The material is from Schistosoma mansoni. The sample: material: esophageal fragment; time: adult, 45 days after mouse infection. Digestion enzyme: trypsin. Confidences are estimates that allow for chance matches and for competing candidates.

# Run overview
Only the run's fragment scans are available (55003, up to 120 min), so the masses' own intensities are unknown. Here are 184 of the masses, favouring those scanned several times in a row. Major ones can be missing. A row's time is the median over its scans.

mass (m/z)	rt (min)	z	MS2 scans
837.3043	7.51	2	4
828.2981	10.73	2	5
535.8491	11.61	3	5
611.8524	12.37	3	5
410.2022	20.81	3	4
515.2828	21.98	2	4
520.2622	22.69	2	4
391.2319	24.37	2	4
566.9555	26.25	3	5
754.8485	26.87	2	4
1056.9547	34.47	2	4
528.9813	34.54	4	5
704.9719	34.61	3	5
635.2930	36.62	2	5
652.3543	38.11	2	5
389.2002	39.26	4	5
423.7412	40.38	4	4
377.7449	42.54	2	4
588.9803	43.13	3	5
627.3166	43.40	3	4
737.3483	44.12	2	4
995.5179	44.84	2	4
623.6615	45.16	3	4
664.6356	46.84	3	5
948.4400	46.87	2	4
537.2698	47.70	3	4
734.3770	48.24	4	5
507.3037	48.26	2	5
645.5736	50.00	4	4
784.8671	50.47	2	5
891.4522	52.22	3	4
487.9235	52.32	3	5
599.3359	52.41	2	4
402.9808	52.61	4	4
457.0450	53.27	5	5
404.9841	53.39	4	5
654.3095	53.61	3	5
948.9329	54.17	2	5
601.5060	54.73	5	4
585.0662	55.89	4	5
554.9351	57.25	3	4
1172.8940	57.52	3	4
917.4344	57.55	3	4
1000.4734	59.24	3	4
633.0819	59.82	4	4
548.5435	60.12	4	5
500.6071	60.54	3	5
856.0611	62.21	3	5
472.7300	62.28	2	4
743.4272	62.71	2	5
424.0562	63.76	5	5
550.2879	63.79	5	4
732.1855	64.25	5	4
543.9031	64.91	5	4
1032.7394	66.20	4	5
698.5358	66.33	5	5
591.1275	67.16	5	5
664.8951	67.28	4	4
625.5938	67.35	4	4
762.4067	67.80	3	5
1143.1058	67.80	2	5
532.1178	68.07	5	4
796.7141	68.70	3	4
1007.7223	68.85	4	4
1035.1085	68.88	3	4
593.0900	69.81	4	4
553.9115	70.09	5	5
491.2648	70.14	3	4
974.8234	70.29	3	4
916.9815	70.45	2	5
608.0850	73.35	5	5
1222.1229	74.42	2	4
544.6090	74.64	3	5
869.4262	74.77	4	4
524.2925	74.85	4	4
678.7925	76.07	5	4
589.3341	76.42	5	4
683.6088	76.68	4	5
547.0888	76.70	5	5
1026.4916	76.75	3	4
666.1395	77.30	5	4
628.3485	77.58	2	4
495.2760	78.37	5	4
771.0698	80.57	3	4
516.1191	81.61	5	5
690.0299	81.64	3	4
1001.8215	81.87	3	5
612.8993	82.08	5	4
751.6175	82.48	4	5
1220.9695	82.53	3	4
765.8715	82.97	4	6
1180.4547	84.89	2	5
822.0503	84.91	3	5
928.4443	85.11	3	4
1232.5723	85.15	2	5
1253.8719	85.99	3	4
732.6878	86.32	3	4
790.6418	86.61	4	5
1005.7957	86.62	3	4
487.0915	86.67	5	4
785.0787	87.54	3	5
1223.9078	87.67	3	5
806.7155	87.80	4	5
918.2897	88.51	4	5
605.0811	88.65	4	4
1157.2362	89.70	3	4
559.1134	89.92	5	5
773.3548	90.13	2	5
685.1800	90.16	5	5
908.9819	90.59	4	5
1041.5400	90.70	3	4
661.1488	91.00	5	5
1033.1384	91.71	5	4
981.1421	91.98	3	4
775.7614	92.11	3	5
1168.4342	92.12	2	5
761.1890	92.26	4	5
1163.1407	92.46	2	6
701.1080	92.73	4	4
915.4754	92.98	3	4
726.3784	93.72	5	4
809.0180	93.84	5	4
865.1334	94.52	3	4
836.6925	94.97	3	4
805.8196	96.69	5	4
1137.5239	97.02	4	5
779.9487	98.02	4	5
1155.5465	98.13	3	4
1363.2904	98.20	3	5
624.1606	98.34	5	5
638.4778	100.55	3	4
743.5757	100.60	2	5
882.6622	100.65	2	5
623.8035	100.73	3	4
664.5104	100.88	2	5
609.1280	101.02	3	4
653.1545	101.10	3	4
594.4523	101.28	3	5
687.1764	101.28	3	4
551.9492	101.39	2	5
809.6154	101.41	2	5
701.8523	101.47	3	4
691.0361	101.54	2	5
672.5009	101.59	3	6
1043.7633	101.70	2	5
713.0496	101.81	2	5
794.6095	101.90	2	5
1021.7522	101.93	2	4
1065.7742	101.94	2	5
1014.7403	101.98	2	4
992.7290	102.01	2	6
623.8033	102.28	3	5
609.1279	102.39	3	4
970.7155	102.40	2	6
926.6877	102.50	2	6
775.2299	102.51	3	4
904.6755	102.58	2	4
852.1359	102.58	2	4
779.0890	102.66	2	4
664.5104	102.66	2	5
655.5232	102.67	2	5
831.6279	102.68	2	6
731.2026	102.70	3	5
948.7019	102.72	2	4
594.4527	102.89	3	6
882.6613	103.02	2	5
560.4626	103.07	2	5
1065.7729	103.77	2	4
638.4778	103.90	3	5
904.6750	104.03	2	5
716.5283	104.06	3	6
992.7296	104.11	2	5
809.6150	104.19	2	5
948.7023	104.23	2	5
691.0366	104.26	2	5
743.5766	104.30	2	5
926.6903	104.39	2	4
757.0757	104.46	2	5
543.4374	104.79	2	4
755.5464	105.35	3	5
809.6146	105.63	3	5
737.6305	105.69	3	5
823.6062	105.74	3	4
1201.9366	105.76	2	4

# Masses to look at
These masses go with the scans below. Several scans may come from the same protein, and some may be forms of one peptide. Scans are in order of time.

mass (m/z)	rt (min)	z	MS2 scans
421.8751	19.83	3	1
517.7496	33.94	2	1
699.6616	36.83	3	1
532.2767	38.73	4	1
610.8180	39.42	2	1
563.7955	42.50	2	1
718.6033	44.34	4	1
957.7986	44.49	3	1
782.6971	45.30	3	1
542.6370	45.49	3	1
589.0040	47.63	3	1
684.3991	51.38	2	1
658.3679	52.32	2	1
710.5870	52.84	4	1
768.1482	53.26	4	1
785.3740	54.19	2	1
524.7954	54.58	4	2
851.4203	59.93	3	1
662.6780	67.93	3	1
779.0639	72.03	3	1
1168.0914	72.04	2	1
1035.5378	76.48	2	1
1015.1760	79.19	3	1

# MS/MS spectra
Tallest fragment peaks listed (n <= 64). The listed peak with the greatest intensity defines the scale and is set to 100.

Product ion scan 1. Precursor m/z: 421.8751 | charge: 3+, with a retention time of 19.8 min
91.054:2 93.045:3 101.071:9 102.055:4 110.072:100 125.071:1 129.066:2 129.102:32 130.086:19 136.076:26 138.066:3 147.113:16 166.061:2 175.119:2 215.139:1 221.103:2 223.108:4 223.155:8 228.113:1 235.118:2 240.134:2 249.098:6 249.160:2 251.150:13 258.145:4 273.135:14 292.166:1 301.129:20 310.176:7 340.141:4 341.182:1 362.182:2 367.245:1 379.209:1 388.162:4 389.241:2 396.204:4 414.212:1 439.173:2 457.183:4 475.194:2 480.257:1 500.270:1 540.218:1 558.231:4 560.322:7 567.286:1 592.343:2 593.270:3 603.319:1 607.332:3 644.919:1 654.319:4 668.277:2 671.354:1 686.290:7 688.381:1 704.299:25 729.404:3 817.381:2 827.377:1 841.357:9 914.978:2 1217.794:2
Candidate: HYSSTQHLYK
Probability: 0.99
From: Nesprin-1 (A0A5K4FED1)
Annotation:
91.054 2 ?
93.045 3 ?
101.071 9 immonium Q
102.055 4 ?
110.072 100 immonium H
125.071 1 ?
129.066 2 ?
129.102 32 y1-H2O
130.086 19 y1-NH3
136.076 26 immonium Y
138.066 3 ?
147.113 16 y1
166.061 2 ?
175.119 2 ?
215.139 1 ?
221.103 2 ?
223.108 4 ?
223.155 8 internal HL-CO
228.113 1 ?
235.118 2 ?
240.134 2 ?
249.098 6 ?
249.160 2 ?
251.150 13 internal HL
258.145 4 ?
273.135 14 a2
292.166 1 y2-H2O
301.129 20 b2
310.176 7 y2
340.141 4 ?
341.182 1 ?
362.182 2 ?
367.245 1 ?
379.209 1 internal QHL
388.162 4 b3
389.241 2 ?
396.204 4 ?
414.212 1 internal HLY
439.173 2 ?
457.183 4 b4-H2O
475.194 2 b4
480.257 1 internal TQHL
500.270 1 ?
540.218 1 ?
558.231 4 b5-H2O
560.322 7 y4
567.286 1 ?
592.343 2 ?
593.270 3 ?
603.319 1 ?
607.332 3 ?
644.919 1 ?
654.319 4 ?
668.277 2 ?
671.354 1 y5-NH3
686.290 7 b6-H2O
688.381 1 y5
704.299 25 b6
729.404 3 ?
817.381 2 ?
827.377 1 ?
841.357 9 b7
914.978 2 ?
1217.794 2 ?

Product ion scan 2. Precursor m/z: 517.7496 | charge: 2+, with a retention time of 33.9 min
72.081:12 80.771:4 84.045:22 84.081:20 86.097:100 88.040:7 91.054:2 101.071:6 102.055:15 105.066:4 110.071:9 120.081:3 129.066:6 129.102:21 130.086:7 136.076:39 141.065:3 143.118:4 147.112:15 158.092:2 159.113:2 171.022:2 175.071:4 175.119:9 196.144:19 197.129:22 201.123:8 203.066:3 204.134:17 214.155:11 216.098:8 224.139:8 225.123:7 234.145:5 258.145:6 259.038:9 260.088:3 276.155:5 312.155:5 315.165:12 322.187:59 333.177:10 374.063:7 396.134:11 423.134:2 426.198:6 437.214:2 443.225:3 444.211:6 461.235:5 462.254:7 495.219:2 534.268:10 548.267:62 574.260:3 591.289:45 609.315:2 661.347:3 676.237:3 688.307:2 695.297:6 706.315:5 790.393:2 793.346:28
Candidate: QLSDGPDFR
Probability: 0.99
From: Nesprin-1 (A0A5K4FED1)
Annotation:
72.081 12 ?
80.771 4 ?
84.045 22 immonium Q-NH3
84.081 20 ?
86.097 100 immonium L/I
88.040 7 immonium D
91.054 2 ?
101.071 6 a1
102.055 15 ?
105.066 4 ?
110.071 9 ?
120.081 3 immonium F
129.066 6 ?
129.102 21 ?
130.086 7 ?
136.076 39 ?
141.065 3 ?
143.118 4 ?
147.112 15 ?
158.092 2 y1-NH3
159.113 2 ?
171.022 2 ?
175.071 4 internal SD-CO
175.119 9 y1
196.144 19 ?
197.129 22 ?
201.123 8 internal LS
203.066 3 internal SD
204.134 17 ?
214.155 11 a2
216.098 8 ?
224.139 8 b2-H2O
225.123 7 b2-NH3
234.145 5 ?
258.145 6 ?
259.038 9 ?
260.088 3 internal SDG
276.155 5 ?
312.155 5 b3-NH3
315.165 12 ?
322.187 59 y2
333.177 10 ?
374.063 7 ?
396.134 11 ?
423.134 2 ?
426.198 6 b4-H2O
437.214 2 y3
443.225 3 ?
444.211 6 b4
461.235 5 ?
462.254 7 ?
495.219 2 ?
534.268 10 y4
548.267 62 ?
574.260 3 y5-NH3
591.289 45 y5
609.315 2 ?
661.347 3 ?
676.237 3 ?
688.307 2 y6-H2O
695.297 6 b7-H2O
706.315 5 y6
790.393 2 ?
793.346 28 y7

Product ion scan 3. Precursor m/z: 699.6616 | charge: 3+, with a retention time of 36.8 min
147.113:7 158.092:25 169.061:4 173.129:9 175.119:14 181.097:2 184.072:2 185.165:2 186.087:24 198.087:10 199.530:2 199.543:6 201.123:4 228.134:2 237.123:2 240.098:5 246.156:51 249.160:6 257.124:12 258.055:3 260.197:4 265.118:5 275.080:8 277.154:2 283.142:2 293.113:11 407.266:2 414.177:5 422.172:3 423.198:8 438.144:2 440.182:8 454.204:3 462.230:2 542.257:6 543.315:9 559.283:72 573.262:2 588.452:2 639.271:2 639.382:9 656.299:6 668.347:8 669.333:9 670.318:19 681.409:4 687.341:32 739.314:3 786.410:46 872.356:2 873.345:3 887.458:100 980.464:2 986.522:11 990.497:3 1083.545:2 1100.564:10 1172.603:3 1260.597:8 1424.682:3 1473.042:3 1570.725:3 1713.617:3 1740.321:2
Candidate: NAAGSATTYC[Carbamidomethyl]NVTVQPTDAR
Probability: 0.99
From: Nesprin-1 (A0A5K4FED1)
Annotation:
147.113 7 ?
158.092 25 a2
169.061 4 b2-NH3
173.129 9 internal VT-CO
175.119 14 y1
181.097 2 y3^2
184.072 2 ?
185.165 2 ?
186.087 24 b2
198.087 10 ?
199.530 2 ?
199.543 6 ?
201.123 4 internal VT
228.134 2 internal VQ
237.123 2 internal TY-CO
240.098 5 b3-NH3
246.156 51 y2
249.160 6 ?
257.124 12 b3
258.055 3 ?
260.197 4 ?
265.118 5 internal TY
275.080 8 internal C[Carbamidomethyl]N
277.154 2 ?
283.142 2 ?
293.113 11 ?
407.266 2 ?
414.177 5 ?
422.172 3 ?
423.198 8 ?
438.144 2 internal YC[Carbamidomethyl]N
440.182 8 ?
454.204 3 b6-H2O
462.230 2 y4
542.257 6 y5-NH3
543.315 9 ?
559.283 72 y5
573.262 2 b7
588.452 2 ?
639.271 2 ?
639.382 9 ?
656.299 6 b8-H2O
668.347 8 ?
669.333 9 y6-H2O
670.318 19 y6-NH3
681.409 4 ?
687.341 32 y6
739.314 3 ?
786.410 46 y7
872.356 2 ?
873.345 3 ?
887.458 100 y8
980.464 2 ?
986.522 11 y9
990.497 3 ?
1083.545 2 y10-NH3
1100.564 10 y10
1172.603 3 ?
1260.597 8 y11
1424.682 3 ?
1473.042 3 ?
1570.725 3 ?
1713.617 3 ?
1740.321 2 ?

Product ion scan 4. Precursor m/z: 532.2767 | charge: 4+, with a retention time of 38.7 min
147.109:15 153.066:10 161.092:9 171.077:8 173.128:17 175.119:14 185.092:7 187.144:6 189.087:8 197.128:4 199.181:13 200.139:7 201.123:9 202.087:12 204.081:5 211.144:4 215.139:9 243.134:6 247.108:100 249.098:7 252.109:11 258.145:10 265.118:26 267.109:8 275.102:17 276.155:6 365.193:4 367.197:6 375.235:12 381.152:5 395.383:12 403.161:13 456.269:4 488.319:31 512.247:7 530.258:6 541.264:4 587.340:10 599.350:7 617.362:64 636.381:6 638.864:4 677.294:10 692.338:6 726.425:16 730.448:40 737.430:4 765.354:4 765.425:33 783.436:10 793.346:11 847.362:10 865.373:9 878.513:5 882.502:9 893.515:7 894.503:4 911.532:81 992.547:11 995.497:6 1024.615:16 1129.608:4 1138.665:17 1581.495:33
Candidate: EYQTSLEHNLPARPTLEK
Probability: 0.90
From: Nesprin-1 (A0A5K4FED1)
Annotation:
147.109 15 ?
153.066 10 ?
161.092 9 ?
171.077 8 ?
173.128 17 ?
175.119 14 ?
185.092 7 ?
187.144 6 ?
189.087 8 ?
197.128 4 ?
199.181 13 ?
200.139 7 ?
201.123 9 ?
202.087 12 ?
204.081 5 ?
211.144 4 ?
215.139 9 ?
243.134 6 ?
247.108 100 ?
249.098 7 ?
252.109 11 ?
258.145 10 y2-H2O
265.118 26 a2
267.109 8 ?
275.102 17 b2-H2O
276.155 6 y2
365.193 4 internal HNL
367.197 6 ?
375.235 12 ?
381.152 5 internal EHN
395.383 12 ?
403.161 13 b3-H2O
456.269 4 y8^2
488.319 31 ?
512.247 7 ?
530.258 6 ?
541.264 4 ?
587.340 10 y5
599.350 7 ?
617.362 64 ?
636.381 6 internal PARPTL
638.864 4 ?
677.294 10 ?
692.338 6 ?
726.425 16 ?
730.448 40 ?
737.430 4 ?
765.354 4 ?
765.425 33 ?
783.436 10 ?
793.346 11 ?
847.362 10 ?
865.373 9 ?
878.513 5 ?
882.502 9 ?
893.515 7 y8-H2O
894.503 4 y8-NH3
911.532 81 y8
992.547 11 ?
995.497 6 ?
1024.615 16 y9
1129.608 4 ?
1138.665 17 y10
1581.495 33 ?

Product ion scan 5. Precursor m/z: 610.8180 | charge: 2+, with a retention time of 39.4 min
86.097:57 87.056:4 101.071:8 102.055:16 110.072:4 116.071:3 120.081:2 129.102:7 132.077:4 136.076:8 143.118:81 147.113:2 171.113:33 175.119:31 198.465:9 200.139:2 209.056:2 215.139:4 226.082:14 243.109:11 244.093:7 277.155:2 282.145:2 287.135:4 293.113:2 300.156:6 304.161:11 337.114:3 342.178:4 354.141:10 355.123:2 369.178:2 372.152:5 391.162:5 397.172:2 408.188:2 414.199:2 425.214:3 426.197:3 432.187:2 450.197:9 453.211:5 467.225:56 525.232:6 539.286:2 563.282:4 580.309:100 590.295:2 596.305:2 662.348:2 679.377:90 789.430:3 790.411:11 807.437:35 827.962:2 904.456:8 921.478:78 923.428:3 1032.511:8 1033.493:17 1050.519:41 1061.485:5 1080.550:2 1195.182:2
Candidate: GLENQVIYER
Probability: 0.99
From: Nesprin-1 (A0A5K4FED1)
Annotation:
86.097 57 immonium L/I
87.056 4 immonium N
101.071 8 immonium Q
102.055 16 immonium E
110.072 4 ?
116.071 3 ?
120.081 2 ?
129.102 7 ?
132.077 4 ?
136.076 8 immonium Y
143.118 81 a2
147.113 2 ?
171.113 33 b2
175.119 31 y1
198.465 9 ?
200.139 2 ?
209.056 2 ?
215.139 4 ?
226.082 14 internal EN-H2O
243.109 11 internal NQ
244.093 7 internal EN
277.155 2 internal IY
282.145 2 b3-H2O
287.135 4 y2-NH3
293.113 2 internal YE
300.156 6 b3
304.161 11 y2
337.114 3 ?
342.178 4 internal NQV
354.141 10 internal ENQ-H2O
355.123 2 ?
369.178 2 ?
372.152 5 internal ENQ
391.162 5 ?
397.172 2 b4-NH3
408.188 2 ?
414.199 2 b4
425.214 3 ?
426.197 3 ?
432.187 2 ?
450.197 9 y3-NH3
453.211 5 ?
467.225 56 y3
525.232 6 b5-NH3
539.286 2 ?
563.282 4 y4-NH3
580.309 100 y4
590.295 2 ?
596.305 2 ?
662.348 2 y5-NH3
679.377 90 y5
789.430 3 y6-H2O
790.411 11 y6-NH3
807.437 35 y6
827.962 2 ?
904.456 8 y7-NH3
921.478 78 y7
923.428 3 ?
1032.511 8 y8-H2O
1033.493 17 y8-NH3
1050.519 41 y8
1061.485 5 ?
1080.550 2 ?
1195.182 2 ?

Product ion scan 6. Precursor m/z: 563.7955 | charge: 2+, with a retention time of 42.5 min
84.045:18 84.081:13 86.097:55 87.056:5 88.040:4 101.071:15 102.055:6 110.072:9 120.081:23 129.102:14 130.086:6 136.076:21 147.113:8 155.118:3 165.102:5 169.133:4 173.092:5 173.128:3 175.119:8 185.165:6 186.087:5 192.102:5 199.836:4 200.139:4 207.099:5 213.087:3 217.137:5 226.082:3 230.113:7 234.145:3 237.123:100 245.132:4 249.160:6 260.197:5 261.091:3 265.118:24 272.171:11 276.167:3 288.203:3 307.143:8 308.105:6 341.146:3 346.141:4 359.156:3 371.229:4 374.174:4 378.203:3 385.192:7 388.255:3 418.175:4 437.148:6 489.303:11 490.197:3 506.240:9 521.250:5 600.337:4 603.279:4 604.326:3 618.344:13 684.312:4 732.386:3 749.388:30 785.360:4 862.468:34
Candidate: TYLMETQLK
Probability: 0.99
From: Nesprin-1 (A0A5K4FED1)
Annotation:
84.045 18 immonium E-H2O
84.081 13 immonium K-NH3
86.097 55 immonium L/I
87.056 5 ?
88.040 4 ?
101.071 15 immonium Q
102.055 6 immonium E
110.072 9 ?
120.081 23 ?
129.102 14 y1-H2O
130.086 6 y1-NH3
136.076 21 immonium Y
147.113 8 y1
155.118 3 ?
165.102 5 ?
169.133 4 ?
173.092 5 ?
173.128 3 ?
175.119 8 ?
185.165 6 ?
186.087 5 ?
192.102 5 ?
199.836 4 ?
200.139 4 ?
207.099 5 ?
213.087 3 ?
217.137 5 internal LM-CO
226.082 3 ?
230.113 7 internal TQ
234.145 3 ?
237.123 100 a2
245.132 4 internal LM
249.160 6 ?
260.197 5 y2
261.091 3 internal ME
265.118 24 b2
272.171 11 ?
276.167 3 ?
288.203 3 ?
307.143 8 ?
308.105 6 ?
341.146 3 internal ETQ-H2O
346.141 4 ?
359.156 3 internal ETQ
371.229 4 y3-NH3
374.174 4 internal LME
378.203 3 b3
385.192 7 ?
388.255 3 y3
418.175 4 ?
437.148 6 ?
489.303 11 y4
490.197 3 internal METQ
506.240 9 ?
521.250 5 ?
600.337 4 y5-H2O
603.279 4 ?
604.326 3 ?
618.344 13 y5
684.312 4 ?
732.386 3 ?
749.388 30 y6
785.360 4 ?
862.468 34 y7

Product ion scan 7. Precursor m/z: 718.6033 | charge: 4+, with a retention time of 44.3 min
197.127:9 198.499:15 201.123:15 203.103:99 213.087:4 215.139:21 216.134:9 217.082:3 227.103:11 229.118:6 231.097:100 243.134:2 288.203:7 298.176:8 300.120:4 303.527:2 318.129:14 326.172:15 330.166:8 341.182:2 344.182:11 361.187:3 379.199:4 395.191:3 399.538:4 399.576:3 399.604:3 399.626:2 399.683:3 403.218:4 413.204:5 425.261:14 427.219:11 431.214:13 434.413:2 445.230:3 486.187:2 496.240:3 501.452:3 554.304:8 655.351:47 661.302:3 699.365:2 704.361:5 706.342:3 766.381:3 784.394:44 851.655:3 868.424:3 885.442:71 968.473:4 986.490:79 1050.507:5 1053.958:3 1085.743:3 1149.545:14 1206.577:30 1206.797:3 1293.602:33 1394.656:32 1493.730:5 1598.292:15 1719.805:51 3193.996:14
Candidate: TELTTDIYSKPEVTSGYTTETEHIR
Probability: 0.99
From: Nesprin-1 (A0A5K4FED1)
Annotation:
197.127 9 internal LT-H2O
198.499 15 ?
201.123 15 internal VT
203.103 99 a2
213.087 4 b2-H2O
215.139 21 internal LT
216.134 9 internal SK
217.082 3 internal TD
227.103 11 internal PE
229.118 6 internal DI
231.097 100 b2
243.134 2 internal EL
288.203 7 y2
298.176 8 ?
300.120 4 internal TTD-H2O
303.527 2 ?
318.129 14 internal TTD
326.172 15 b3-H2O
330.166 8 internal TDI
341.182 2 ?
344.182 11 b3
361.187 3 internal YSK-H2O
379.199 4 internal YSK
395.191 3 ?
399.538 4 ?
399.576 3 ?
399.604 3 ?
399.626 2 ?
399.683 3 ?
403.218 4 ?
413.204 5 ?
425.261 14 y3
427.219 11 b4-H2O
431.214 13 internal LTTD
434.413 2 ?
445.230 3 b4
486.187 2 ?
496.240 3 ?
501.452 3 ?
554.304 8 y4
655.351 47 y5
661.302 3 b6
699.365 2 ?
704.361 5 ?
706.342 3 ?
766.381 3 y6-H2O
784.394 44 y6
851.655 3 ?
868.424 3 y7-NH3
885.442 71 y7
968.473 4 y8-H2O
986.490 79 y8
1050.507 5 ?
1053.958 3 ?
1085.743 3 ?
1149.545 14 y9
1206.577 30 y10
1206.797 3 ?
1293.602 33 y11
1394.656 32 y12
1493.730 5 y13
1598.292 15 ?
1719.805 51 y15
3193.996 14 ?

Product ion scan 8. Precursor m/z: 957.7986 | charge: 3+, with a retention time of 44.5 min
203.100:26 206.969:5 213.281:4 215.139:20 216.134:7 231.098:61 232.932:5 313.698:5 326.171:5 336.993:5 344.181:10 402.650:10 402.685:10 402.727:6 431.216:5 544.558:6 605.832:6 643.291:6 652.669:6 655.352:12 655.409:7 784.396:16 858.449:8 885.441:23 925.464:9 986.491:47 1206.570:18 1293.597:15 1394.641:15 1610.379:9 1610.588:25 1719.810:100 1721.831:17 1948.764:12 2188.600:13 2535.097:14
Same neutral mass as scan 7, in a different charge state and at about the same time. The peaks in common include that scan's y5, y6, y7, y8, y10, y11, y12 and y15.
Candidate: TELTTDIYSKPEVTSGYTTETEHIR
Probability: 0.90
From: Nesprin-1 (A0A5K4FED1)
Annotation:
203.100 26 a2
206.969 5 ?
213.281 4 ?
215.139 20 internal LT
216.134 7 internal SK
231.098 61 b2
232.932 5 ?
313.698 5 ?
326.171 5 b3-H2O
336.993 5 ?
344.181 10 b3
402.650 10 ?
402.685 10 ?
402.727 6 ?
431.216 5 internal LTTD
544.558 6 ?
605.832 6 ?
643.291 6 b6-H2O
652.669 6 ?
655.352 12 y5
655.409 7 ?
784.396 16 y6
858.449 8 ?
885.441 23 y7
925.464 9 ?
986.491 47 y8
1206.570 18 y10
1293.597 15 y11
1394.641 15 y12
1610.379 9 ?
1610.588 25 ?
1719.810 100 y15
1721.831 17 ?
1948.764 12 ?
2188.600 13 ?
2535.097 14 ?

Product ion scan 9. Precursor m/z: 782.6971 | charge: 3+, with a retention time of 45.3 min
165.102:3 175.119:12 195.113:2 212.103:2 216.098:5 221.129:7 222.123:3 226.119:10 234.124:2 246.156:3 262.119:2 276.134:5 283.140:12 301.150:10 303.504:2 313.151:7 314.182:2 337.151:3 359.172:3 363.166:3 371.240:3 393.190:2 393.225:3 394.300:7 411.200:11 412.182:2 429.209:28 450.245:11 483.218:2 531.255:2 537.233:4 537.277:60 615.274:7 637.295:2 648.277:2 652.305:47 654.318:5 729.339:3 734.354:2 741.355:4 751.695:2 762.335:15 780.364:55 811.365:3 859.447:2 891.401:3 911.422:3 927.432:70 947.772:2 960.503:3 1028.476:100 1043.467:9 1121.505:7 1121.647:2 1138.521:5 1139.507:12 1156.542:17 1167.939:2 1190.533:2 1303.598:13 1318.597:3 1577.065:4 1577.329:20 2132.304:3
Candidate: DGKQPQSSTNFQTFQDSGFAR
Probability: 0.99
From: Nesprin-1 (A0A5K4FED1)
Annotation:
165.102 3 ?
175.119 12 y1
195.113 2 ?
212.103 2 ?
216.098 5 internal QS
221.129 7 ?
222.123 3 ?
226.119 10 internal QP
234.124 2 internal NF-CO
246.156 3 y2
262.119 2 internal NF
276.134 5 internal FQ
283.140 12 b3-H2O
301.150 10 b3
303.504 2 ?
313.151 7 internal PQS
314.182 2 internal GKQ
337.151 3 ?
359.172 3 ?
363.166 3 internal TNF
371.240 3 ?
393.190 2 ?
393.225 3 y3
394.300 7 ?
411.200 11 b4-H2O
412.182 2 b4-NH3
429.209 28 b4
450.245 11 y4
483.218 2 ?
531.255 2 ?
537.233 4 ?
537.277 60 y5
615.274 7 internal PQSSTN
637.295 2 b6-NH3
648.277 2 ?
652.305 47 y6
654.318 5 b6
729.339 3 ?
734.354 2 ?
741.355 4 b7
751.695 2 ?
762.335 15 ?
780.364 55 y7
811.365 3 b8-NH3
859.447 2 ?
891.401 3 ?
911.422 3 b9-H2O
927.432 70 y8
947.772 2 ?
960.503 3 ?
1028.476 100 y9
1043.467 9 b10
1121.505 7 ?
1121.647 2 ?
1138.521 5 y10-H2O
1139.507 12 y10-NH3
1156.542 17 y10
1167.939 2 ?
1190.533 2 b11
1303.598 13 y11
1318.597 3 b12
1577.065 4 ?
1577.329 20 ?
2132.304 3 ?

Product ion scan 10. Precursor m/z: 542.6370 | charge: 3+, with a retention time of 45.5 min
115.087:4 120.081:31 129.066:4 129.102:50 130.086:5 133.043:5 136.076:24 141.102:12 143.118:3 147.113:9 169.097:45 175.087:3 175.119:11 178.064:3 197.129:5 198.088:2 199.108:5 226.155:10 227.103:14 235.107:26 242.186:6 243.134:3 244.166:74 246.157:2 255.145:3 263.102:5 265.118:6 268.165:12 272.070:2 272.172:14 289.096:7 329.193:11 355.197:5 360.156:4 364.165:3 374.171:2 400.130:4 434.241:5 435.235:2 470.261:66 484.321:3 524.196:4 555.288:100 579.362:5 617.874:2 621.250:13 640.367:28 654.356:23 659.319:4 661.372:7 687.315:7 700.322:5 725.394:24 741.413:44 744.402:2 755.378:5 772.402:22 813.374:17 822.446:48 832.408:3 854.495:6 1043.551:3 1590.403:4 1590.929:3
Candidate: IKLEC[Carbamidomethyl]QITGIPEPK
Probability: 0.99
From: Nesprin-1 (A0A5K4FED1)
Annotation:
115.087 4 ?
120.081 31 ?
129.066 4 ?
129.102 50 y1-H2O
130.086 5 y1-NH3
133.043 5 immonium C(cam)
136.076 24 ?
141.102 12 ?
143.118 3 ?
147.113 9 y1
169.097 45 ?
175.087 3 ?
175.119 11 ?
178.064 3 ?
197.129 5 ?
198.088 2 ?
199.108 5 ?
226.155 10 y2-H2O
227.103 14 ?
235.107 26 ?
242.186 6 b2
243.134 3 ?
244.166 74 y2
246.157 2 ?
255.145 3 ?
263.102 5 ?
265.118 6 ?
268.165 12 internal GIP
272.070 2 ?
272.172 14 ?
289.096 7 ?
329.193 11 ?
355.197 5 y3-H2O
360.156 4 ?
364.165 3 ?
374.171 2 ?
400.130 4 ?
434.241 5 b7-H2O^2
435.235 2 ?
470.261 66 y4
484.321 3 ?
524.196 4 ?
555.288 100 ?
579.362 5 ?
617.874 2 ?
621.250 13 ?
640.367 28 y6
654.356 23 ?
659.319 4 ?
661.372 7 ?
687.315 7 ?
700.322 5 ?
725.394 24 ?
741.413 44 y7
744.402 2 a6
755.378 5 b6-NH3
772.402 22 b6
813.374 17 ?
822.446 48 ?
832.408 3 ?
854.495 6 y8
1043.551 3 b9
1590.403 4 ?
1590.929 3 ?

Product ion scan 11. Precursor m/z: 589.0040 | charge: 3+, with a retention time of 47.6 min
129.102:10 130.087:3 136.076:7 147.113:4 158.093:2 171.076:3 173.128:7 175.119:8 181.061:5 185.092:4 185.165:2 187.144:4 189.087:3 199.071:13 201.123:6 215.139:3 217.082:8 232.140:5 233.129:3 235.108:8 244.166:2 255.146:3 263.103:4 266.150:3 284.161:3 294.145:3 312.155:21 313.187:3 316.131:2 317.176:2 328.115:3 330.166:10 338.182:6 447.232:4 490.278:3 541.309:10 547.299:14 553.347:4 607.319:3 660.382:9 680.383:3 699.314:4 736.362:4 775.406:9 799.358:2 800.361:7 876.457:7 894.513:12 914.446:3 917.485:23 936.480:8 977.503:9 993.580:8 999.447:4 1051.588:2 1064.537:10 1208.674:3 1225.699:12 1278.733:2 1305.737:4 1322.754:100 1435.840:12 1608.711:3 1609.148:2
Candidate: ESLLPSQVTLRPTAPR
Probability: 0.90
From: Nesprin-1 (A0A5K4FED1)
Annotation:
129.102 10 ?
130.087 3 ?
136.076 7 ?
147.113 4 ?
158.093 2 y1-NH3
171.076 3 ?
173.128 7 ?
175.119 8 y1
181.061 5 ?
185.092 4 internal PS
185.165 2 ?
187.144 4 internal TL-CO
189.087 3 a2
199.071 13 b2-H2O
201.123 6 ?
215.139 3 internal TL
217.082 8 b2
232.140 5 ?
233.129 3 ?
235.108 8 ?
244.166 2 ?
255.146 3 y2-NH3
263.103 4 ?
266.150 3 ?
284.161 3 ?
294.145 3 ?
312.155 21 b3-H2O
313.187 3 ?
316.131 2 ?
317.176 2 ?
328.115 3 ?
330.166 10 b3
338.182 6 ?
447.232 4 ?
490.278 3 ?
541.309 10 y5
547.299 14 ?
553.347 4 ?
607.319 3 ?
660.382 9 ?
680.383 3 y6-NH3
699.314 4 ?
736.362 4 ?
775.406 9 ?
799.358 2 ?
800.361 7 ?
876.457 7 ?
894.513 12 y8-NH3
914.446 3 ?
917.485 23 ?
936.480 8 ?
977.503 9 ?
993.580 8 y9-NH3
999.447 4 ?
1051.588 2 ?
1064.537 10 ?
1208.674 3 y11-NH3
1225.699 12 y11
1278.733 2 ?
1305.737 4 y12-NH3
1322.754 100 y12
1435.840 12 y13
1608.711 3 ?
1609.148 2 ?
Probably mixed in: ISTTDLGPAFR, 2+, precursor 589.31. Ions: b2 201.123, y4 490.278, y5 547.299, y6 660.382, y7 775.406, y8 876.457, y9 977.503, y10 1064.537

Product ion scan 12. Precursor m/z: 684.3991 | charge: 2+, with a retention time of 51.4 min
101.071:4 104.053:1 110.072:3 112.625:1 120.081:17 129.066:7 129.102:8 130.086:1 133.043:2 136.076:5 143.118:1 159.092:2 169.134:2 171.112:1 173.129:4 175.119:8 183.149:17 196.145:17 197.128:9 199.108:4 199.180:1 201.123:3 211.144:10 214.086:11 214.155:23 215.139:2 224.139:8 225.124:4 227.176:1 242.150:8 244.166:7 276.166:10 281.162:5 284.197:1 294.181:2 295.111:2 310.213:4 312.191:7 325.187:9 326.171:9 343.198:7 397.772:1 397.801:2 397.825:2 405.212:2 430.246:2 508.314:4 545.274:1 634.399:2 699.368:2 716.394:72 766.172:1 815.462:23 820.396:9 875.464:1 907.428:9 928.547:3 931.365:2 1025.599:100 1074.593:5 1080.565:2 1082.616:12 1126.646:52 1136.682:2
Candidate: QITPIVPTIETR
Probability: 0.99
From: Nesprin-1 (A0A5K4FED1)
Annotation:
101.071 4 a1
104.053 1 ?
110.072 3 ?
112.625 1 ?
120.081 17 ?
129.066 7 ?
129.102 8 ?
130.086 1 ?
133.043 2 ?
136.076 5 ?
143.118 1 ?
159.092 2 ?
169.134 2 internal VP-CO
171.112 1 internal TP-CO
173.129 4 ?
175.119 8 y1
183.149 17 internal PI-CO
196.145 17 ?
197.128 9 internal VP
199.108 4 internal TP
199.180 1 ?
201.123 3 ?
211.144 10 internal PI
214.086 11 ?
214.155 23 a2
215.139 2 internal IT
224.139 8 b2-H2O
225.124 4 b2-NH3
227.176 1 ?
242.150 8 b2
244.166 7 ?
276.166 10 y2
281.162 5 ?
284.197 1 ?
294.181 2 internal ITP-H2O
295.111 2 ?
310.213 4 internal PIV
312.191 7 internal ITP
325.187 9 b3-H2O
326.171 9 b3-NH3
343.198 7 b3
397.772 1 ?
397.801 2 ?
397.825 2 ?
405.212 2 y3
430.246 2 ?
508.314 4 internal PIVPT
545.274 1 ?
634.399 2 b6-H2O
699.368 2 y6-NH3
716.394 72 y6
766.172 1 ?
815.462 23 y7
820.396 9 ?
875.464 1 ?
907.428 9 ?
928.547 3 y8
931.365 2 ?
1025.599 100 y9
1074.593 5 ?
1080.565 2 ?
1082.616 12 ?
1126.646 52 y10
1136.682 2 ?

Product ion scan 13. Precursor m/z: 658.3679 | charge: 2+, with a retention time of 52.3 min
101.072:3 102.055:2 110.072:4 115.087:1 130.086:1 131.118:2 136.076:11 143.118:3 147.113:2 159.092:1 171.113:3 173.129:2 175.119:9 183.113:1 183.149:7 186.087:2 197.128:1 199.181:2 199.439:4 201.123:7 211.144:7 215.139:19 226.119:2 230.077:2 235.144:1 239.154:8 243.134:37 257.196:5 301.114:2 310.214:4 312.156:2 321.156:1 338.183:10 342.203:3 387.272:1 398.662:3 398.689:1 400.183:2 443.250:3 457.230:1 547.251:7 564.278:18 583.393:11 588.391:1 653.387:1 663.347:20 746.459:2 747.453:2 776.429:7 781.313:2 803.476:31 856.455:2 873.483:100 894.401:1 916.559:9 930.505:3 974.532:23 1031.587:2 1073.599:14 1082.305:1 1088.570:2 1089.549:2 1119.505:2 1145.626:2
Candidate: LEVTPIVPEYR
Probability: 0.99
From: Nesprin-1 (A0A5K4FED1)
Annotation:
101.072 3 ?
102.055 2 immonium E
110.072 4 ?
115.087 1 ?
130.086 1 ?
131.118 2 ?
136.076 11 immonium Y
143.118 3 ?
147.113 2 ?
159.092 1 ?
171.113 3 ?
173.129 2 internal VT-CO
175.119 9 y1
183.113 1 internal VT-H2O
183.149 7 internal PI-CO
186.087 2 ?
197.128 1 internal VP
199.181 2 ?
199.439 4 ?
201.123 7 internal VT
211.144 7 internal PI
215.139 19 a2
226.119 2 ?
230.077 2 ?
235.144 1 ?
239.154 8 ?
243.134 37 b2
257.196 5 ?
301.114 2 ?
310.214 4 internal PIV
312.156 2 ?
321.156 1 y2-NH3
338.183 10 y2
342.203 3 b3
387.272 1 ?
398.662 3 ?
398.689 1 ?
400.183 2 ?
443.250 3 b4
457.230 1 ?
547.251 7 y4-NH3
564.278 18 y4
583.393 11 ?
588.391 1 ?
653.387 1 b6
663.347 20 y5
746.459 2 ?
747.453 2 ?
776.429 7 y6
781.313 2 ?
803.476 31 ?
856.455 2 y7-NH3
873.483 100 y7
894.401 1 ?
916.559 9 ?
930.505 3 ?
974.532 23 y8
1031.587 2 ?
1073.599 14 y9
1082.305 1 ?
1088.570 2 ?
1089.549 2 ?
1119.505 2 ?
1145.626 2 ?

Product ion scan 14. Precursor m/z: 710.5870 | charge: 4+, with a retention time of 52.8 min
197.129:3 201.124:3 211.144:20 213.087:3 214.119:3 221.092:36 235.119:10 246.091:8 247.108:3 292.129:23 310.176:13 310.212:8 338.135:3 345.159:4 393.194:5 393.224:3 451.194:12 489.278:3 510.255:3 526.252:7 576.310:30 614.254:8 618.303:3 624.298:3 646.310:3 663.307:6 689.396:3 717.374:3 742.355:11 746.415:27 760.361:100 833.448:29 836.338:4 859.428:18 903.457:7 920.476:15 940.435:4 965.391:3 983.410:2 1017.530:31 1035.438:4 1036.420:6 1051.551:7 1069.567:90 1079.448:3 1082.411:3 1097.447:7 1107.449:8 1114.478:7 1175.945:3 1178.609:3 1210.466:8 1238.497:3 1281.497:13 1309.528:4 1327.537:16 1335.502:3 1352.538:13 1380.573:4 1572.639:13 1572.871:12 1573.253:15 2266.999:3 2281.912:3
Candidate: GYAAEEEREYEMNVVPIVPHTDYK
Probability: 0.99
From: Nesprin-1 (A0A5K4FED1)
Annotation:
197.129 3 internal VP
201.124 3 ?
211.144 20 internal PI
213.087 3 ?
214.119 3 internal NV
221.092 36 b2
235.119 10 internal PH
246.091 8 internal MN
247.108 3 ?
292.129 23 b3
310.176 13 y2
310.212 8 internal VPI
338.135 3 ?
345.159 4 b4-H2O
393.194 5 ?
393.224 3 ?
451.194 12 internal PHTD
489.278 3 ?
510.255 3 ?
526.252 7 y4
576.310 30 y10-NH3^2
614.254 8 internal PHTDY
618.303 3 ?
624.298 3 ?
646.310 3 ?
663.307 6 y5
689.396 3 ?
717.374 3 ?
742.355 11 y6-H2O
746.415 27 ?
760.361 100 y6
833.448 29 ?
836.338 4 ?
859.428 18 y7
903.457 7 ?
920.476 15 ?
940.435 4 ?
965.391 3 ?
983.410 2 ?
1017.530 31 ?
1035.438 4 b9
1036.420 6 ?
1051.551 7 y9-H2O
1069.567 90 y9
1079.448 3 ?
1082.411 3 ?
1097.447 7 ?
1107.449 8 ?
1114.478 7 ?
1175.945 3 ?
1178.609 3 ?
1210.466 8 ?
1238.497 3 ?
1281.497 13 ?
1309.528 4 b11-H2O
1327.537 16 b11
1335.502 3 ?
1352.538 13 ?
1380.573 4 ?
1572.639 13 b13
1572.871 12 ?
1573.253 15 ?
2266.999 3 ?
2281.912 3 ?

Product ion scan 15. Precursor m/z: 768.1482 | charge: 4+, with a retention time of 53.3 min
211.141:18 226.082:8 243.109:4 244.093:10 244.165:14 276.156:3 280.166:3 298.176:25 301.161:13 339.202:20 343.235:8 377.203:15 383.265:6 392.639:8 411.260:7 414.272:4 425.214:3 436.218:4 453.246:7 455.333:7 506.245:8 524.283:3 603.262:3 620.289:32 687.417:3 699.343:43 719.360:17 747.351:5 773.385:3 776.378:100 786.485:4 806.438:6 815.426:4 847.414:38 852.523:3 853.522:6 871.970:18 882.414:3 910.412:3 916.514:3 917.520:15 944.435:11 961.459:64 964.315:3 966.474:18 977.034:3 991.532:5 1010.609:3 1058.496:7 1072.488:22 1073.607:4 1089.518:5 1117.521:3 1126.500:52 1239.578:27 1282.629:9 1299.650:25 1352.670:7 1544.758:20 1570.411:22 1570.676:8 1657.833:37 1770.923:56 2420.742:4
Candidate: GSRPVSDYGRPPQFILPLQNAGVNETEK
Probability: 0.99
From: Nesprin-1 (A0A5K4FED1)
Annotation:
211.141 18 ?
226.082 8 internal NE-H2O
243.109 4 internal QN
244.093 10 internal NE
244.165 14 ?
276.156 3 y2
280.166 3 ?
298.176 25 ?
301.161 13 b3
339.202 20 internal PLQ
343.235 8 ?
377.203 15 y3
383.265 6 ?
392.639 8 ?
411.260 7 ?
414.272 4 ?
425.214 3 ?
436.218 4 ?
453.246 7 internal PLQN
455.333 7 ?
506.245 8 y4
524.283 3 internal PLQNA
603.262 3 y5-NH3
620.289 32 y5
687.417 3 ?
699.343 43 b7
719.360 17 y6
747.351 5 ?
773.385 3 ?
776.378 100 y7
786.485 4 ?
806.438 6 ?
815.426 4 ?
847.414 38 y8
852.523 3 ?
853.522 6 ?
871.970 18 ?
882.414 3 ?
910.412 3 ?
916.514 3 ?
917.520 15 ?
944.435 11 y9-NH3
961.459 64 y9
964.315 3 ?
966.474 18 ?
977.034 3 ?
991.532 5 ?
1010.609 3 ?
1058.496 7 b10-NH3
1072.488 22 y10-NH3
1073.607 4 ?
1089.518 5 y10
1117.521 3 ?
1126.500 52 ?
1239.578 27 ?
1282.629 9 y12-NH3
1299.650 25 y12
1352.670 7 ?
1544.758 20 b14
1570.411 22 ?
1570.676 8 ?
1657.833 37 b15
1770.923 56 b16
2420.742 4 ?

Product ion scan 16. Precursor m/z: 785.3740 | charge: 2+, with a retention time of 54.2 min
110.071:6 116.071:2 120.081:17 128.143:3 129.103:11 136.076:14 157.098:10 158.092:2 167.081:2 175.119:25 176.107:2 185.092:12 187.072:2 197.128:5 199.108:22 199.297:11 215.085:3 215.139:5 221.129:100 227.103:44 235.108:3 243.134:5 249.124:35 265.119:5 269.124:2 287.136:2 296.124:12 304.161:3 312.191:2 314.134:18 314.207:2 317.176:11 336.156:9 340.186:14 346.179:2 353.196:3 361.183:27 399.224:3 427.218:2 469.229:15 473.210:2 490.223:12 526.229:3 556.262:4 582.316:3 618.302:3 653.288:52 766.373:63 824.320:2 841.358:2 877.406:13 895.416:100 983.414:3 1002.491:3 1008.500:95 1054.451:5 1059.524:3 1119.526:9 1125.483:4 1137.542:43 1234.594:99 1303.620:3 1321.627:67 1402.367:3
Candidate: TFSPEIEIYEGER
Probability: 0.99
From: Nesprin-1 (A0A5K4FED1)
Annotation:
110.071 6 ?
116.071 2 ?
120.081 17 immonium F
128.143 3 ?
129.103 11 ?
136.076 14 immonium Y
157.098 10 internal SP-CO
158.092 2 y1-NH3
167.081 2 internal SP-H2O
175.119 25 y1
176.107 2 ?
185.092 12 internal SP
187.072 2 internal EG
197.128 5 ?
199.108 22 internal PE-CO
199.297 11 ?
215.085 3 ?
215.139 5 internal EI-CO
221.129 100 a2
227.103 44 internal PE
235.108 3 internal FS
243.134 5 internal EI
249.124 35 b2
265.119 5 ?
269.124 2 ?
287.136 2 y2-NH3
296.124 12 internal SPE-H2O
304.161 3 y2
312.191 2 ?
314.134 18 internal SPE
314.207 2 ?
317.176 11 ?
336.156 9 b3
340.186 14 internal PEI
346.179 2 ?
353.196 3 ?
361.183 27 y3
399.224 3 ?
427.218 2 internal SPEI
469.229 15 internal PEIE
473.210 2 ?
490.223 12 y4
526.229 3 ?
556.262 4 ?
582.316 3 internal PEIEI
618.302 3 ?
653.288 52 y5
766.373 63 y6
824.320 2 ?
841.358 2 ?
877.406 13 y7-H2O
895.416 100 y7
983.414 3 ?
1002.491 3 ?
1008.500 95 y8
1054.451 5 ?
1059.524 3 ?
1119.526 9 y9-H2O
1125.483 4 ?
1137.542 43 y9
1234.594 99 y10
1303.620 3 y11-H2O
1321.627 67 y11
1402.367 3 ?

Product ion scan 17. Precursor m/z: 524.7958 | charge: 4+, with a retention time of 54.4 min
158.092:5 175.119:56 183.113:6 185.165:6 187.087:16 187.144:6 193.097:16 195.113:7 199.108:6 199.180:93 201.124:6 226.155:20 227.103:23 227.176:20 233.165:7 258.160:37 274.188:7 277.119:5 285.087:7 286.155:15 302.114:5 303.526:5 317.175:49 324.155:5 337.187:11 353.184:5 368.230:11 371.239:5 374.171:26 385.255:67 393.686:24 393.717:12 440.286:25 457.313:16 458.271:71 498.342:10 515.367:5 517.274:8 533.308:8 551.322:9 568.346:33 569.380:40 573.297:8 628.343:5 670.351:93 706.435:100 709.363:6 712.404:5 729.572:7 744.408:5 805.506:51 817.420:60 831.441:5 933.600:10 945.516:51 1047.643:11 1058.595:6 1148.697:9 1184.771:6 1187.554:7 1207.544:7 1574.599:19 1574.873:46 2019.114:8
Candidate: KPTIQPPEFIKFPDSPVR
Probability: 0.99
From: Nesprin-1 (A0A5K4FED1)
Annotation:
158.092 5 y1-NH3
175.119 56 y1
183.113 6 ?
185.165 6 ?
187.087 16 ?
187.144 6 ?
193.097 16 ?
195.113 7 ?
199.108 6 ?
199.180 93 ?
201.124 6 ?
226.155 20 b2
227.103 23 ?
227.176 20 ?
233.165 7 ?
258.160 37 ?
274.188 7 y2
277.119 5 ?
285.087 7 ?
286.155 15 ?
302.114 5 ?
303.526 5 ?
317.175 49 ?
324.155 5 internal PPE
337.187 11 ?
353.184 5 ?
368.230 11 ?
371.239 5 y3
374.171 26 internal PEF
385.255 67 ?
393.686 24 ?
393.717 12 ?
440.286 25 b4
457.313 16 ?
458.271 71 y4
498.342 10 ?
515.367 5 ?
517.274 8 ?
533.308 8 ?
551.322 9 b5-NH3
568.346 33 b5
569.380 40 ?
573.297 8 y5
628.343 5 ?
670.351 93 y6
706.435 100 ?
709.363 6 ?
712.404 5 internal PPEFIK
729.572 7 ?
744.408 5 ?
805.506 51 ?
817.420 60 y7
831.441 5 ?
933.600 10 ?
945.516 51 y8
1047.643 11 ?
1058.595 6 y9
1148.697 9 ?
1184.771 6 ?
1187.554 7 ?
1207.544 7 ?
1574.599 19 ?
1574.873 46 ?
2019.114 8 ?

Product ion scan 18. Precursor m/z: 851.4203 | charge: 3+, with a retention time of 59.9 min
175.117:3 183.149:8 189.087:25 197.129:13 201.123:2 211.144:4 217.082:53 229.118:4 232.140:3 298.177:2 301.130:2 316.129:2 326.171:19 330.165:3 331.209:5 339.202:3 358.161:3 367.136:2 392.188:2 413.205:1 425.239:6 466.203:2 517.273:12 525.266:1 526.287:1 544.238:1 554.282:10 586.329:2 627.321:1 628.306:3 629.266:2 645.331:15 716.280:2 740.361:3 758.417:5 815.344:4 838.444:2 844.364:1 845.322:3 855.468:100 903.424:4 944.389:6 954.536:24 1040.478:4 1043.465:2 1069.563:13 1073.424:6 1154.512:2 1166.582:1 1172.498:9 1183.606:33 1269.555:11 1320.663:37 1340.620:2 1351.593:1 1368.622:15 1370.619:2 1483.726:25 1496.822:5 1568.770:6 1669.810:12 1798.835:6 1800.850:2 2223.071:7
Candidate: SELPVEVEWYHNDVPIQGEVGR
Probability: 0.99
From: Nesprin-1 (A0A5K4FED1)
Annotation:
175.117 3 y1
183.149 8 internal LP-CO
189.087 25 a2
197.129 13 internal PV
201.123 2 internal VE-CO
211.144 4 internal LP
217.082 53 b2
229.118 4 internal VE
232.140 3 y2
298.177 2 ?
301.130 2 internal YH
316.129 2 internal EW
326.171 19 internal PVE
330.165 3 b3
331.209 5 y3
339.202 3 internal PIQ
358.161 3 internal EVE
367.136 2 internal HND
392.188 2 ?
413.205 1 ?
425.239 6 internal PVEV
466.203 2 internal HNDV
517.273 12 y5
525.266 1 internal PIQGE
526.287 1 b5
544.238 1 internal EVEW
554.282 10 internal PVEVE
586.329 2 ?
627.321 1 y6-H2O
628.306 3 y6-NH3
629.266 2 ?
645.331 15 y6
716.280 2 ?
740.361 3 internal PVEVEW
758.417 5 y7
815.344 4 ?
838.444 2 y8-NH3
844.364 1 ?
845.322 3 ?
855.468 100 y8
903.424 4 ?
944.389 6 ?
954.536 24 y9
1040.478 4 ?
1043.465 2 ?
1069.563 13 y10
1073.424 6 ?
1154.512 2 ?
1166.582 1 y11-NH3
1172.498 9 ?
1183.606 33 y11
1269.555 11 ?
1320.663 37 y12
1340.620 2 ?
1351.593 1 ?
1368.622 15 ?
1370.619 2 ?
1483.726 25 y13
1496.822 5 ?
1568.770 6 ?
1669.810 12 y14
1798.835 6 y15
1800.850 2 ?
2223.071 7 y19

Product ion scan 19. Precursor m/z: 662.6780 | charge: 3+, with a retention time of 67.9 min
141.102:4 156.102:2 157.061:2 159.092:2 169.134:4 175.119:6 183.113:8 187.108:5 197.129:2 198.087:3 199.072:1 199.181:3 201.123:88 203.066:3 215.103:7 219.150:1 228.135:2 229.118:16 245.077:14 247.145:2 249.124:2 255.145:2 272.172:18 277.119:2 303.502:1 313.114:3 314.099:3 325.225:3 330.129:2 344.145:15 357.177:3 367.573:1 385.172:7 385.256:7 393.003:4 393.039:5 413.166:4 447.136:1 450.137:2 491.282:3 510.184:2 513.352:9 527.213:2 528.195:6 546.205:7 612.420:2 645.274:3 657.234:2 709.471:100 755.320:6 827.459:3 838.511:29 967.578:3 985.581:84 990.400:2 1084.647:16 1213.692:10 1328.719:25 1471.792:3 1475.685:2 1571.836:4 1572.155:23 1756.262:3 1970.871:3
Candidate: DLQSDVDEVFEPVKIPR
Probability: 0.99
From: Nesprin-1 (A0A5K4FED1)
Annotation:
141.102 4 ?
156.102 2 ?
157.061 2 ?
159.092 2 ?
169.134 4 internal PV-CO
175.119 6 y1
183.113 8 ?
187.108 5 internal DV-CO
197.129 2 internal PV
198.087 3 ?
199.072 1 ?
199.181 3 ?
201.123 88 a2
203.066 3 internal SD
215.103 7 internal DV
219.150 1 internal VF-CO
228.135 2 ?
229.118 16 b2
245.077 14 internal DE
247.145 2 internal VF
249.124 2 internal FE-CO
255.145 2 y2-NH3
272.172 18 y2
277.119 2 internal FE
303.502 1 ?
313.114 3 ?
314.099 3 ?
325.225 3 internal PVK
330.129 2 internal DVD
344.145 15 internal VDE
357.177 3 b3
367.573 1 ?
385.172 7 ?
385.256 7 y3
393.003 4 ?
393.039 5 ?
413.166 4 ?
447.136 1 ?
450.137 2 ?
491.282 3 ?
510.184 2 ?
513.352 9 y4
527.213 2 ?
528.195 6 ?
546.205 7 ?
612.420 2 y5
645.274 3 ?
657.234 2 ?
709.471 100 y6
755.320 6 b7-H2O
827.459 3 ?
838.511 29 y7
967.578 3 y8-H2O
985.581 84 y8
990.400 2 ?
1084.647 16 y9
1213.692 10 y10
1328.719 25 y11
1471.792 3 ?
1475.685 2 ?
1571.836 4 ?
1572.155 23 ?
1756.262 3 ?
1970.871 3 ?

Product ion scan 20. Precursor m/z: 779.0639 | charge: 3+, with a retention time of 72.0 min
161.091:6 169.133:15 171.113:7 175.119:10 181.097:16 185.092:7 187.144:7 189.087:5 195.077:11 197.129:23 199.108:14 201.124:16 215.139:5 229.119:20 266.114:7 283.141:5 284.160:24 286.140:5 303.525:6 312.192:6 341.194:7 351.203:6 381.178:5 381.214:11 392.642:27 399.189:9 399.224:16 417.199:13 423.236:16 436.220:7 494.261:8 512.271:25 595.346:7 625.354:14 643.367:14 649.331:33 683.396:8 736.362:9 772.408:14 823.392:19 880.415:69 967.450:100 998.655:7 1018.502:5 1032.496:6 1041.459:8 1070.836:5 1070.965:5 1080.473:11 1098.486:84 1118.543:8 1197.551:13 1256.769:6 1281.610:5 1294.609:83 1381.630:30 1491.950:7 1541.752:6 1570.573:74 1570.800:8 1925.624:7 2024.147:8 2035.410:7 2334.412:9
Candidate: TSIDLLPTISPVMSGSSPEFTR
Probability: 0.99
From: Nesprin-1 (A0A5K4FED1)
Annotation:
161.091 6 a2
169.133 15 internal PV-CO
171.113 7 internal PT-CO
175.119 10 y1
181.097 16 internal PT-H2O
185.092 7 internal SP
187.144 7 internal TI-CO
189.087 5 b2
195.077 11 ?
197.129 23 internal PV
199.108 14 internal PT
201.124 16 internal SI
215.139 5 internal TI
229.119 20 internal ID
266.114 7 ?
283.141 5 ?
284.160 24 b3-H2O
286.140 5 ?
303.525 6 ?
312.192 6 internal LPT
341.194 7 ?
351.203 6 ?
381.178 5 ?
381.214 11 ?
392.642 27 ?
399.189 9 b4-H2O
399.224 16 internal PTIS
417.199 13 b4
423.236 16 y3
436.220 7 ?
494.261 8 ?
512.271 25 b5-H2O
595.346 7 internal PTISPV
625.354 14 b6-H2O
643.367 14 b6
649.331 33 y5
683.396 8 ?
736.362 9 y6
772.408 14 ?
823.392 19 y7
880.415 69 y8
967.450 100 y9
998.655 7 ?
1018.502 5 ?
1032.496 6 ?
1041.459 8 ?
1070.836 5 ?
1070.965 5 ?
1080.473 11 y10-H2O
1098.486 84 y10
1118.543 8 ?
1197.551 13 y11
1256.769 6 ?
1281.610 5 ?
1294.609 83 y12
1381.630 30 y13
1491.950 7 ?
1541.752 6 ?
1570.573 74 ?
1570.800 8 ?
1925.624 7 ?
2024.147 8 ?
2035.410 7 ?
2334.412 9 ?

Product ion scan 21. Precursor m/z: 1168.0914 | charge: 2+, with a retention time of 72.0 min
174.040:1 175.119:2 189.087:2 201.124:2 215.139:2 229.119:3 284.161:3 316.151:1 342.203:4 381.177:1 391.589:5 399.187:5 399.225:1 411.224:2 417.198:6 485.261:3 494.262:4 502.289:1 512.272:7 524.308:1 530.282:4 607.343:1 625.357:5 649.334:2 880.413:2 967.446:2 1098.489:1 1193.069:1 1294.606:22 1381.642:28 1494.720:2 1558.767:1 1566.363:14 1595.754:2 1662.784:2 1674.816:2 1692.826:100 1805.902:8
Same neutral mass as scan 20, in a different charge state and at about the same time. Shared peaks include that scan's b4, y1, y5, y8, y9, y10, y12 and y13.
Candidate: TSIDLLPTISPVMSGSSPEFTR
Probability: 0.99
From: Nesprin-1 (A0A5K4FED1)
Annotation:
174.040 1 ?
175.119 2 y1
189.087 2 b2
201.124 2 internal SI
215.139 2 internal TI
229.119 3 internal ID
284.161 3 b3-H2O
316.151 1 internal SID
342.203 4 internal IDL
381.177 1 ?
391.589 5 ?
399.187 5 b4-H2O
399.225 1 internal PTIS
411.224 2 ?
417.198 6 b4
485.261 3 ?
494.262 4 ?
502.289 1 a5
512.272 7 b5-H2O
524.308 1 ?
530.282 4 b5
607.343 1 ?
625.357 5 b6-H2O
649.334 2 y5
880.413 2 y8
967.446 2 y9
1098.489 1 y10
1193.069 1 ?
1294.606 22 y12
1381.642 28 y13
1494.720 2 y14
1558.767 1 ?
1566.363 14 ?
1595.754 2 ?
1662.784 2 ?
1674.816 2 y16-H2O
1692.826 100 y16
1805.902 8 y17

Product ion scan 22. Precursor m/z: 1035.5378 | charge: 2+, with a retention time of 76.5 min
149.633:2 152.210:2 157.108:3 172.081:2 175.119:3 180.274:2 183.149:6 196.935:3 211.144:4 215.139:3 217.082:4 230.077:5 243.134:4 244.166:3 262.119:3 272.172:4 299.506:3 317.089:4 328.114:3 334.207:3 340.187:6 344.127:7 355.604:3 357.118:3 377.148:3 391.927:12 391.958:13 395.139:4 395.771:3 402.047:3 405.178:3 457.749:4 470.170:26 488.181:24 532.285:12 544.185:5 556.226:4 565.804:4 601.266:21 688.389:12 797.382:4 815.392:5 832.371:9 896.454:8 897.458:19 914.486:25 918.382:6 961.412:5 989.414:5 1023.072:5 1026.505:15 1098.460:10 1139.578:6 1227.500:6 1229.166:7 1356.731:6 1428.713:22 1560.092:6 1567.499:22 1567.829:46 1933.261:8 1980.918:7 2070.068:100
Candidate: C[Pyro-carbamidomethyl]ISSGLLTVLEPERPYPR
Probability: 0.70
From: Nesprin-1 (A0A5K4FED1), if the peptide is right
Annotation:
149.633 2 ?
152.210 2 ?
157.108 3 y1-H2O
172.081 2 ?
175.119 3 y1
180.274 2 ?
183.149 6 ?
196.935 3 ?
211.144 4 ?
215.139 3 ?
217.082 4 ?
230.077 5 ?
243.134 4 ?
244.166 3 ?
262.119 3 ?
272.172 4 y2
299.506 3 ?
317.089 4 ?
328.114 3 ?
334.207 3 ?
340.187 6 internal LEP
344.127 7 b3
355.604 3 ?
357.118 3 ?
377.148 3 ?
391.927 12 ?
391.958 13 ?
395.139 4 ?
395.771 3 ?
402.047 3 ?
405.178 3 ?
457.749 4 ?
470.170 26 b5-H2O
488.181 24 b5
532.285 12 y4
544.185 5 ?
556.226 4 ?
565.804 4 ?
601.266 21 b6
688.389 12 y5
797.382 4 b8-H2O
815.392 5 b8
832.371 9 ?
896.454 8 b9-H2O
897.458 19 y7-NH3
914.486 25 y7
918.382 6 ?
961.412 5 ?
989.414 5 ?
1023.072 5 ?
1026.505 15 y8-NH3
1098.460 10 ?
1139.578 6 y9-NH3
1227.500 6 ?
1229.166 7 ?
1356.731 6 y11
1428.713 22 ?
1560.092 6 ?
1567.499 22 ?
1567.829 46 ?
1933.261 8 ?
1980.918 7 ?
2070.068 100 prec

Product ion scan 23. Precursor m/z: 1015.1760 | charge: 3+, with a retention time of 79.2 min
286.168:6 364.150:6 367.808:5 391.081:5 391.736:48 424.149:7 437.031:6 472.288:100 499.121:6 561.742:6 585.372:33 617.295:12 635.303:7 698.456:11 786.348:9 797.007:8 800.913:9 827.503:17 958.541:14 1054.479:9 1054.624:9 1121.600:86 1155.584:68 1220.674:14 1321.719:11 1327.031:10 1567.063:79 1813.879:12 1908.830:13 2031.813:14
Candidate: TGIYEAVATNPLGSC[Carbamidomethyl]STTVYMEILPSIR
Probability: 0.90
From: Nesprin-1 (A0A5K4FED1)
Annotation:
286.168 6 ?
364.150 6 internal YEA
367.808 5 ?
391.081 5 ?
391.736 48 ?
424.149 7 ?
437.031 6 ?
472.288 100 y4
499.121 6 ?
561.742 6 ?
585.372 33 y5
617.295 12 b6-H2O
635.303 7 b6
698.456 11 y6
786.348 9 ?
797.007 8 ?
800.913 9 ?
827.503 17 y7
958.541 14 y8
1054.479 9 ?
1054.624 9 ?
1121.600 86 y9
1155.584 68 y21^2
1220.674 14 y10
1321.719 11 y11
1327.031 10 ?
1567.063 79 ?
1813.879 12 y16
1908.830 13 ?
2031.813 14 ?

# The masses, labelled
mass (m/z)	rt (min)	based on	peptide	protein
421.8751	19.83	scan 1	HYSSTQHLYK	Nesprin-1 (A0A5K4FED1)
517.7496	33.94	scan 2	QLSDGPDFR	Nesprin-1 (A0A5K4FED1)
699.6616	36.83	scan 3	NAAGSATTYC[Carbamidomethyl]NVTVQPTDAR	Nesprin-1 (A0A5K4FED1)
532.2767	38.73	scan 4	EYQTSLEHNLPARPTLEK	Nesprin-1 (A0A5K4FED1)
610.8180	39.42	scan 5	GLENQVIYER	Nesprin-1 (A0A5K4FED1)
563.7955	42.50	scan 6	TYLMETQLK	Nesprin-1 (A0A5K4FED1)
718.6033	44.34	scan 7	TELTTDIYSKPEVTSGYTTETEHIR	Nesprin-1 (A0A5K4FED1)
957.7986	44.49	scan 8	TELTTDIYSKPEVTSGYTTETEHIR	Nesprin-1 (A0A5K4FED1)
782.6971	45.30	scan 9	DGKQPQSSTNFQTFQDSGFAR	Nesprin-1 (A0A5K4FED1)
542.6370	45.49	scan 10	IKLEC[Carbamidomethyl]QITGIPEPK	Nesprin-1 (A0A5K4FED1)
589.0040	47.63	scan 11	ESLLPSQVTLRPTAPR	Nesprin-1 (A0A5K4FED1)
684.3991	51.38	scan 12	QITPIVPTIETR	Nesprin-1 (A0A5K4FED1)
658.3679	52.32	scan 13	LEVTPIVPEYR	Nesprin-1 (A0A5K4FED1)
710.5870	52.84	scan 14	GYAAEEEREYEMNVVPIVPHTDYK	Nesprin-1 (A0A5K4FED1)
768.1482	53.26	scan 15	GSRPVSDYGRPPQFILPLQNAGVNETEK	Nesprin-1 (A0A5K4FED1)
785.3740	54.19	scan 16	TFSPEIEIYEGER	Nesprin-1 (A0A5K4FED1)
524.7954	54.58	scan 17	KPTIQPPEFIKFPDSPVR	Nesprin-1 (A0A5K4FED1)
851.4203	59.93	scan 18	SELPVEVEWYHNDVPIQGEVGR	Nesprin-1 (A0A5K4FED1)
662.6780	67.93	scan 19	DLQSDVDEVFEPVKIPR	Nesprin-1 (A0A5K4FED1)
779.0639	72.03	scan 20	TSIDLLPTISPVMSGSSPEFTR	Nesprin-1 (A0A5K4FED1)
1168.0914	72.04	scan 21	TSIDLLPTISPVMSGSSPEFTR	Nesprin-1 (A0A5K4FED1)
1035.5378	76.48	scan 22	C[Pyro-carbamidomethyl]ISSGLLTVLEPERPYPR (uncertain)	Nesprin-1 (A0A5K4FED1), if the peptide is right
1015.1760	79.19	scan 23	TGIYEAVATNPLGSC[Carbamidomethyl]STTVYMEILPSIR	Nesprin-1 (A0A5K4FED1)

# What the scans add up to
- Scans 1, 2, 3, 4, 5, 6, 7, 8, 9, 10, 11, 12, 13, 14, 15, 16, 17, 18, 19, 20, 21 and 23: 20 peptides of Nesprin-1 (A0A5K4FED1). These scans cover residues 1421-1442, 1474-1509, 1513-1529, 1584-1625, 1735-1755, 1766-1815, 2029-2038, 2040-2051, 2121-2187, 2263-2273, 2336-2344, 2450-2458, 2512-2521, 2645-2657 and 2755-2772 of its 5676 residues. Scan 22 may belong here too.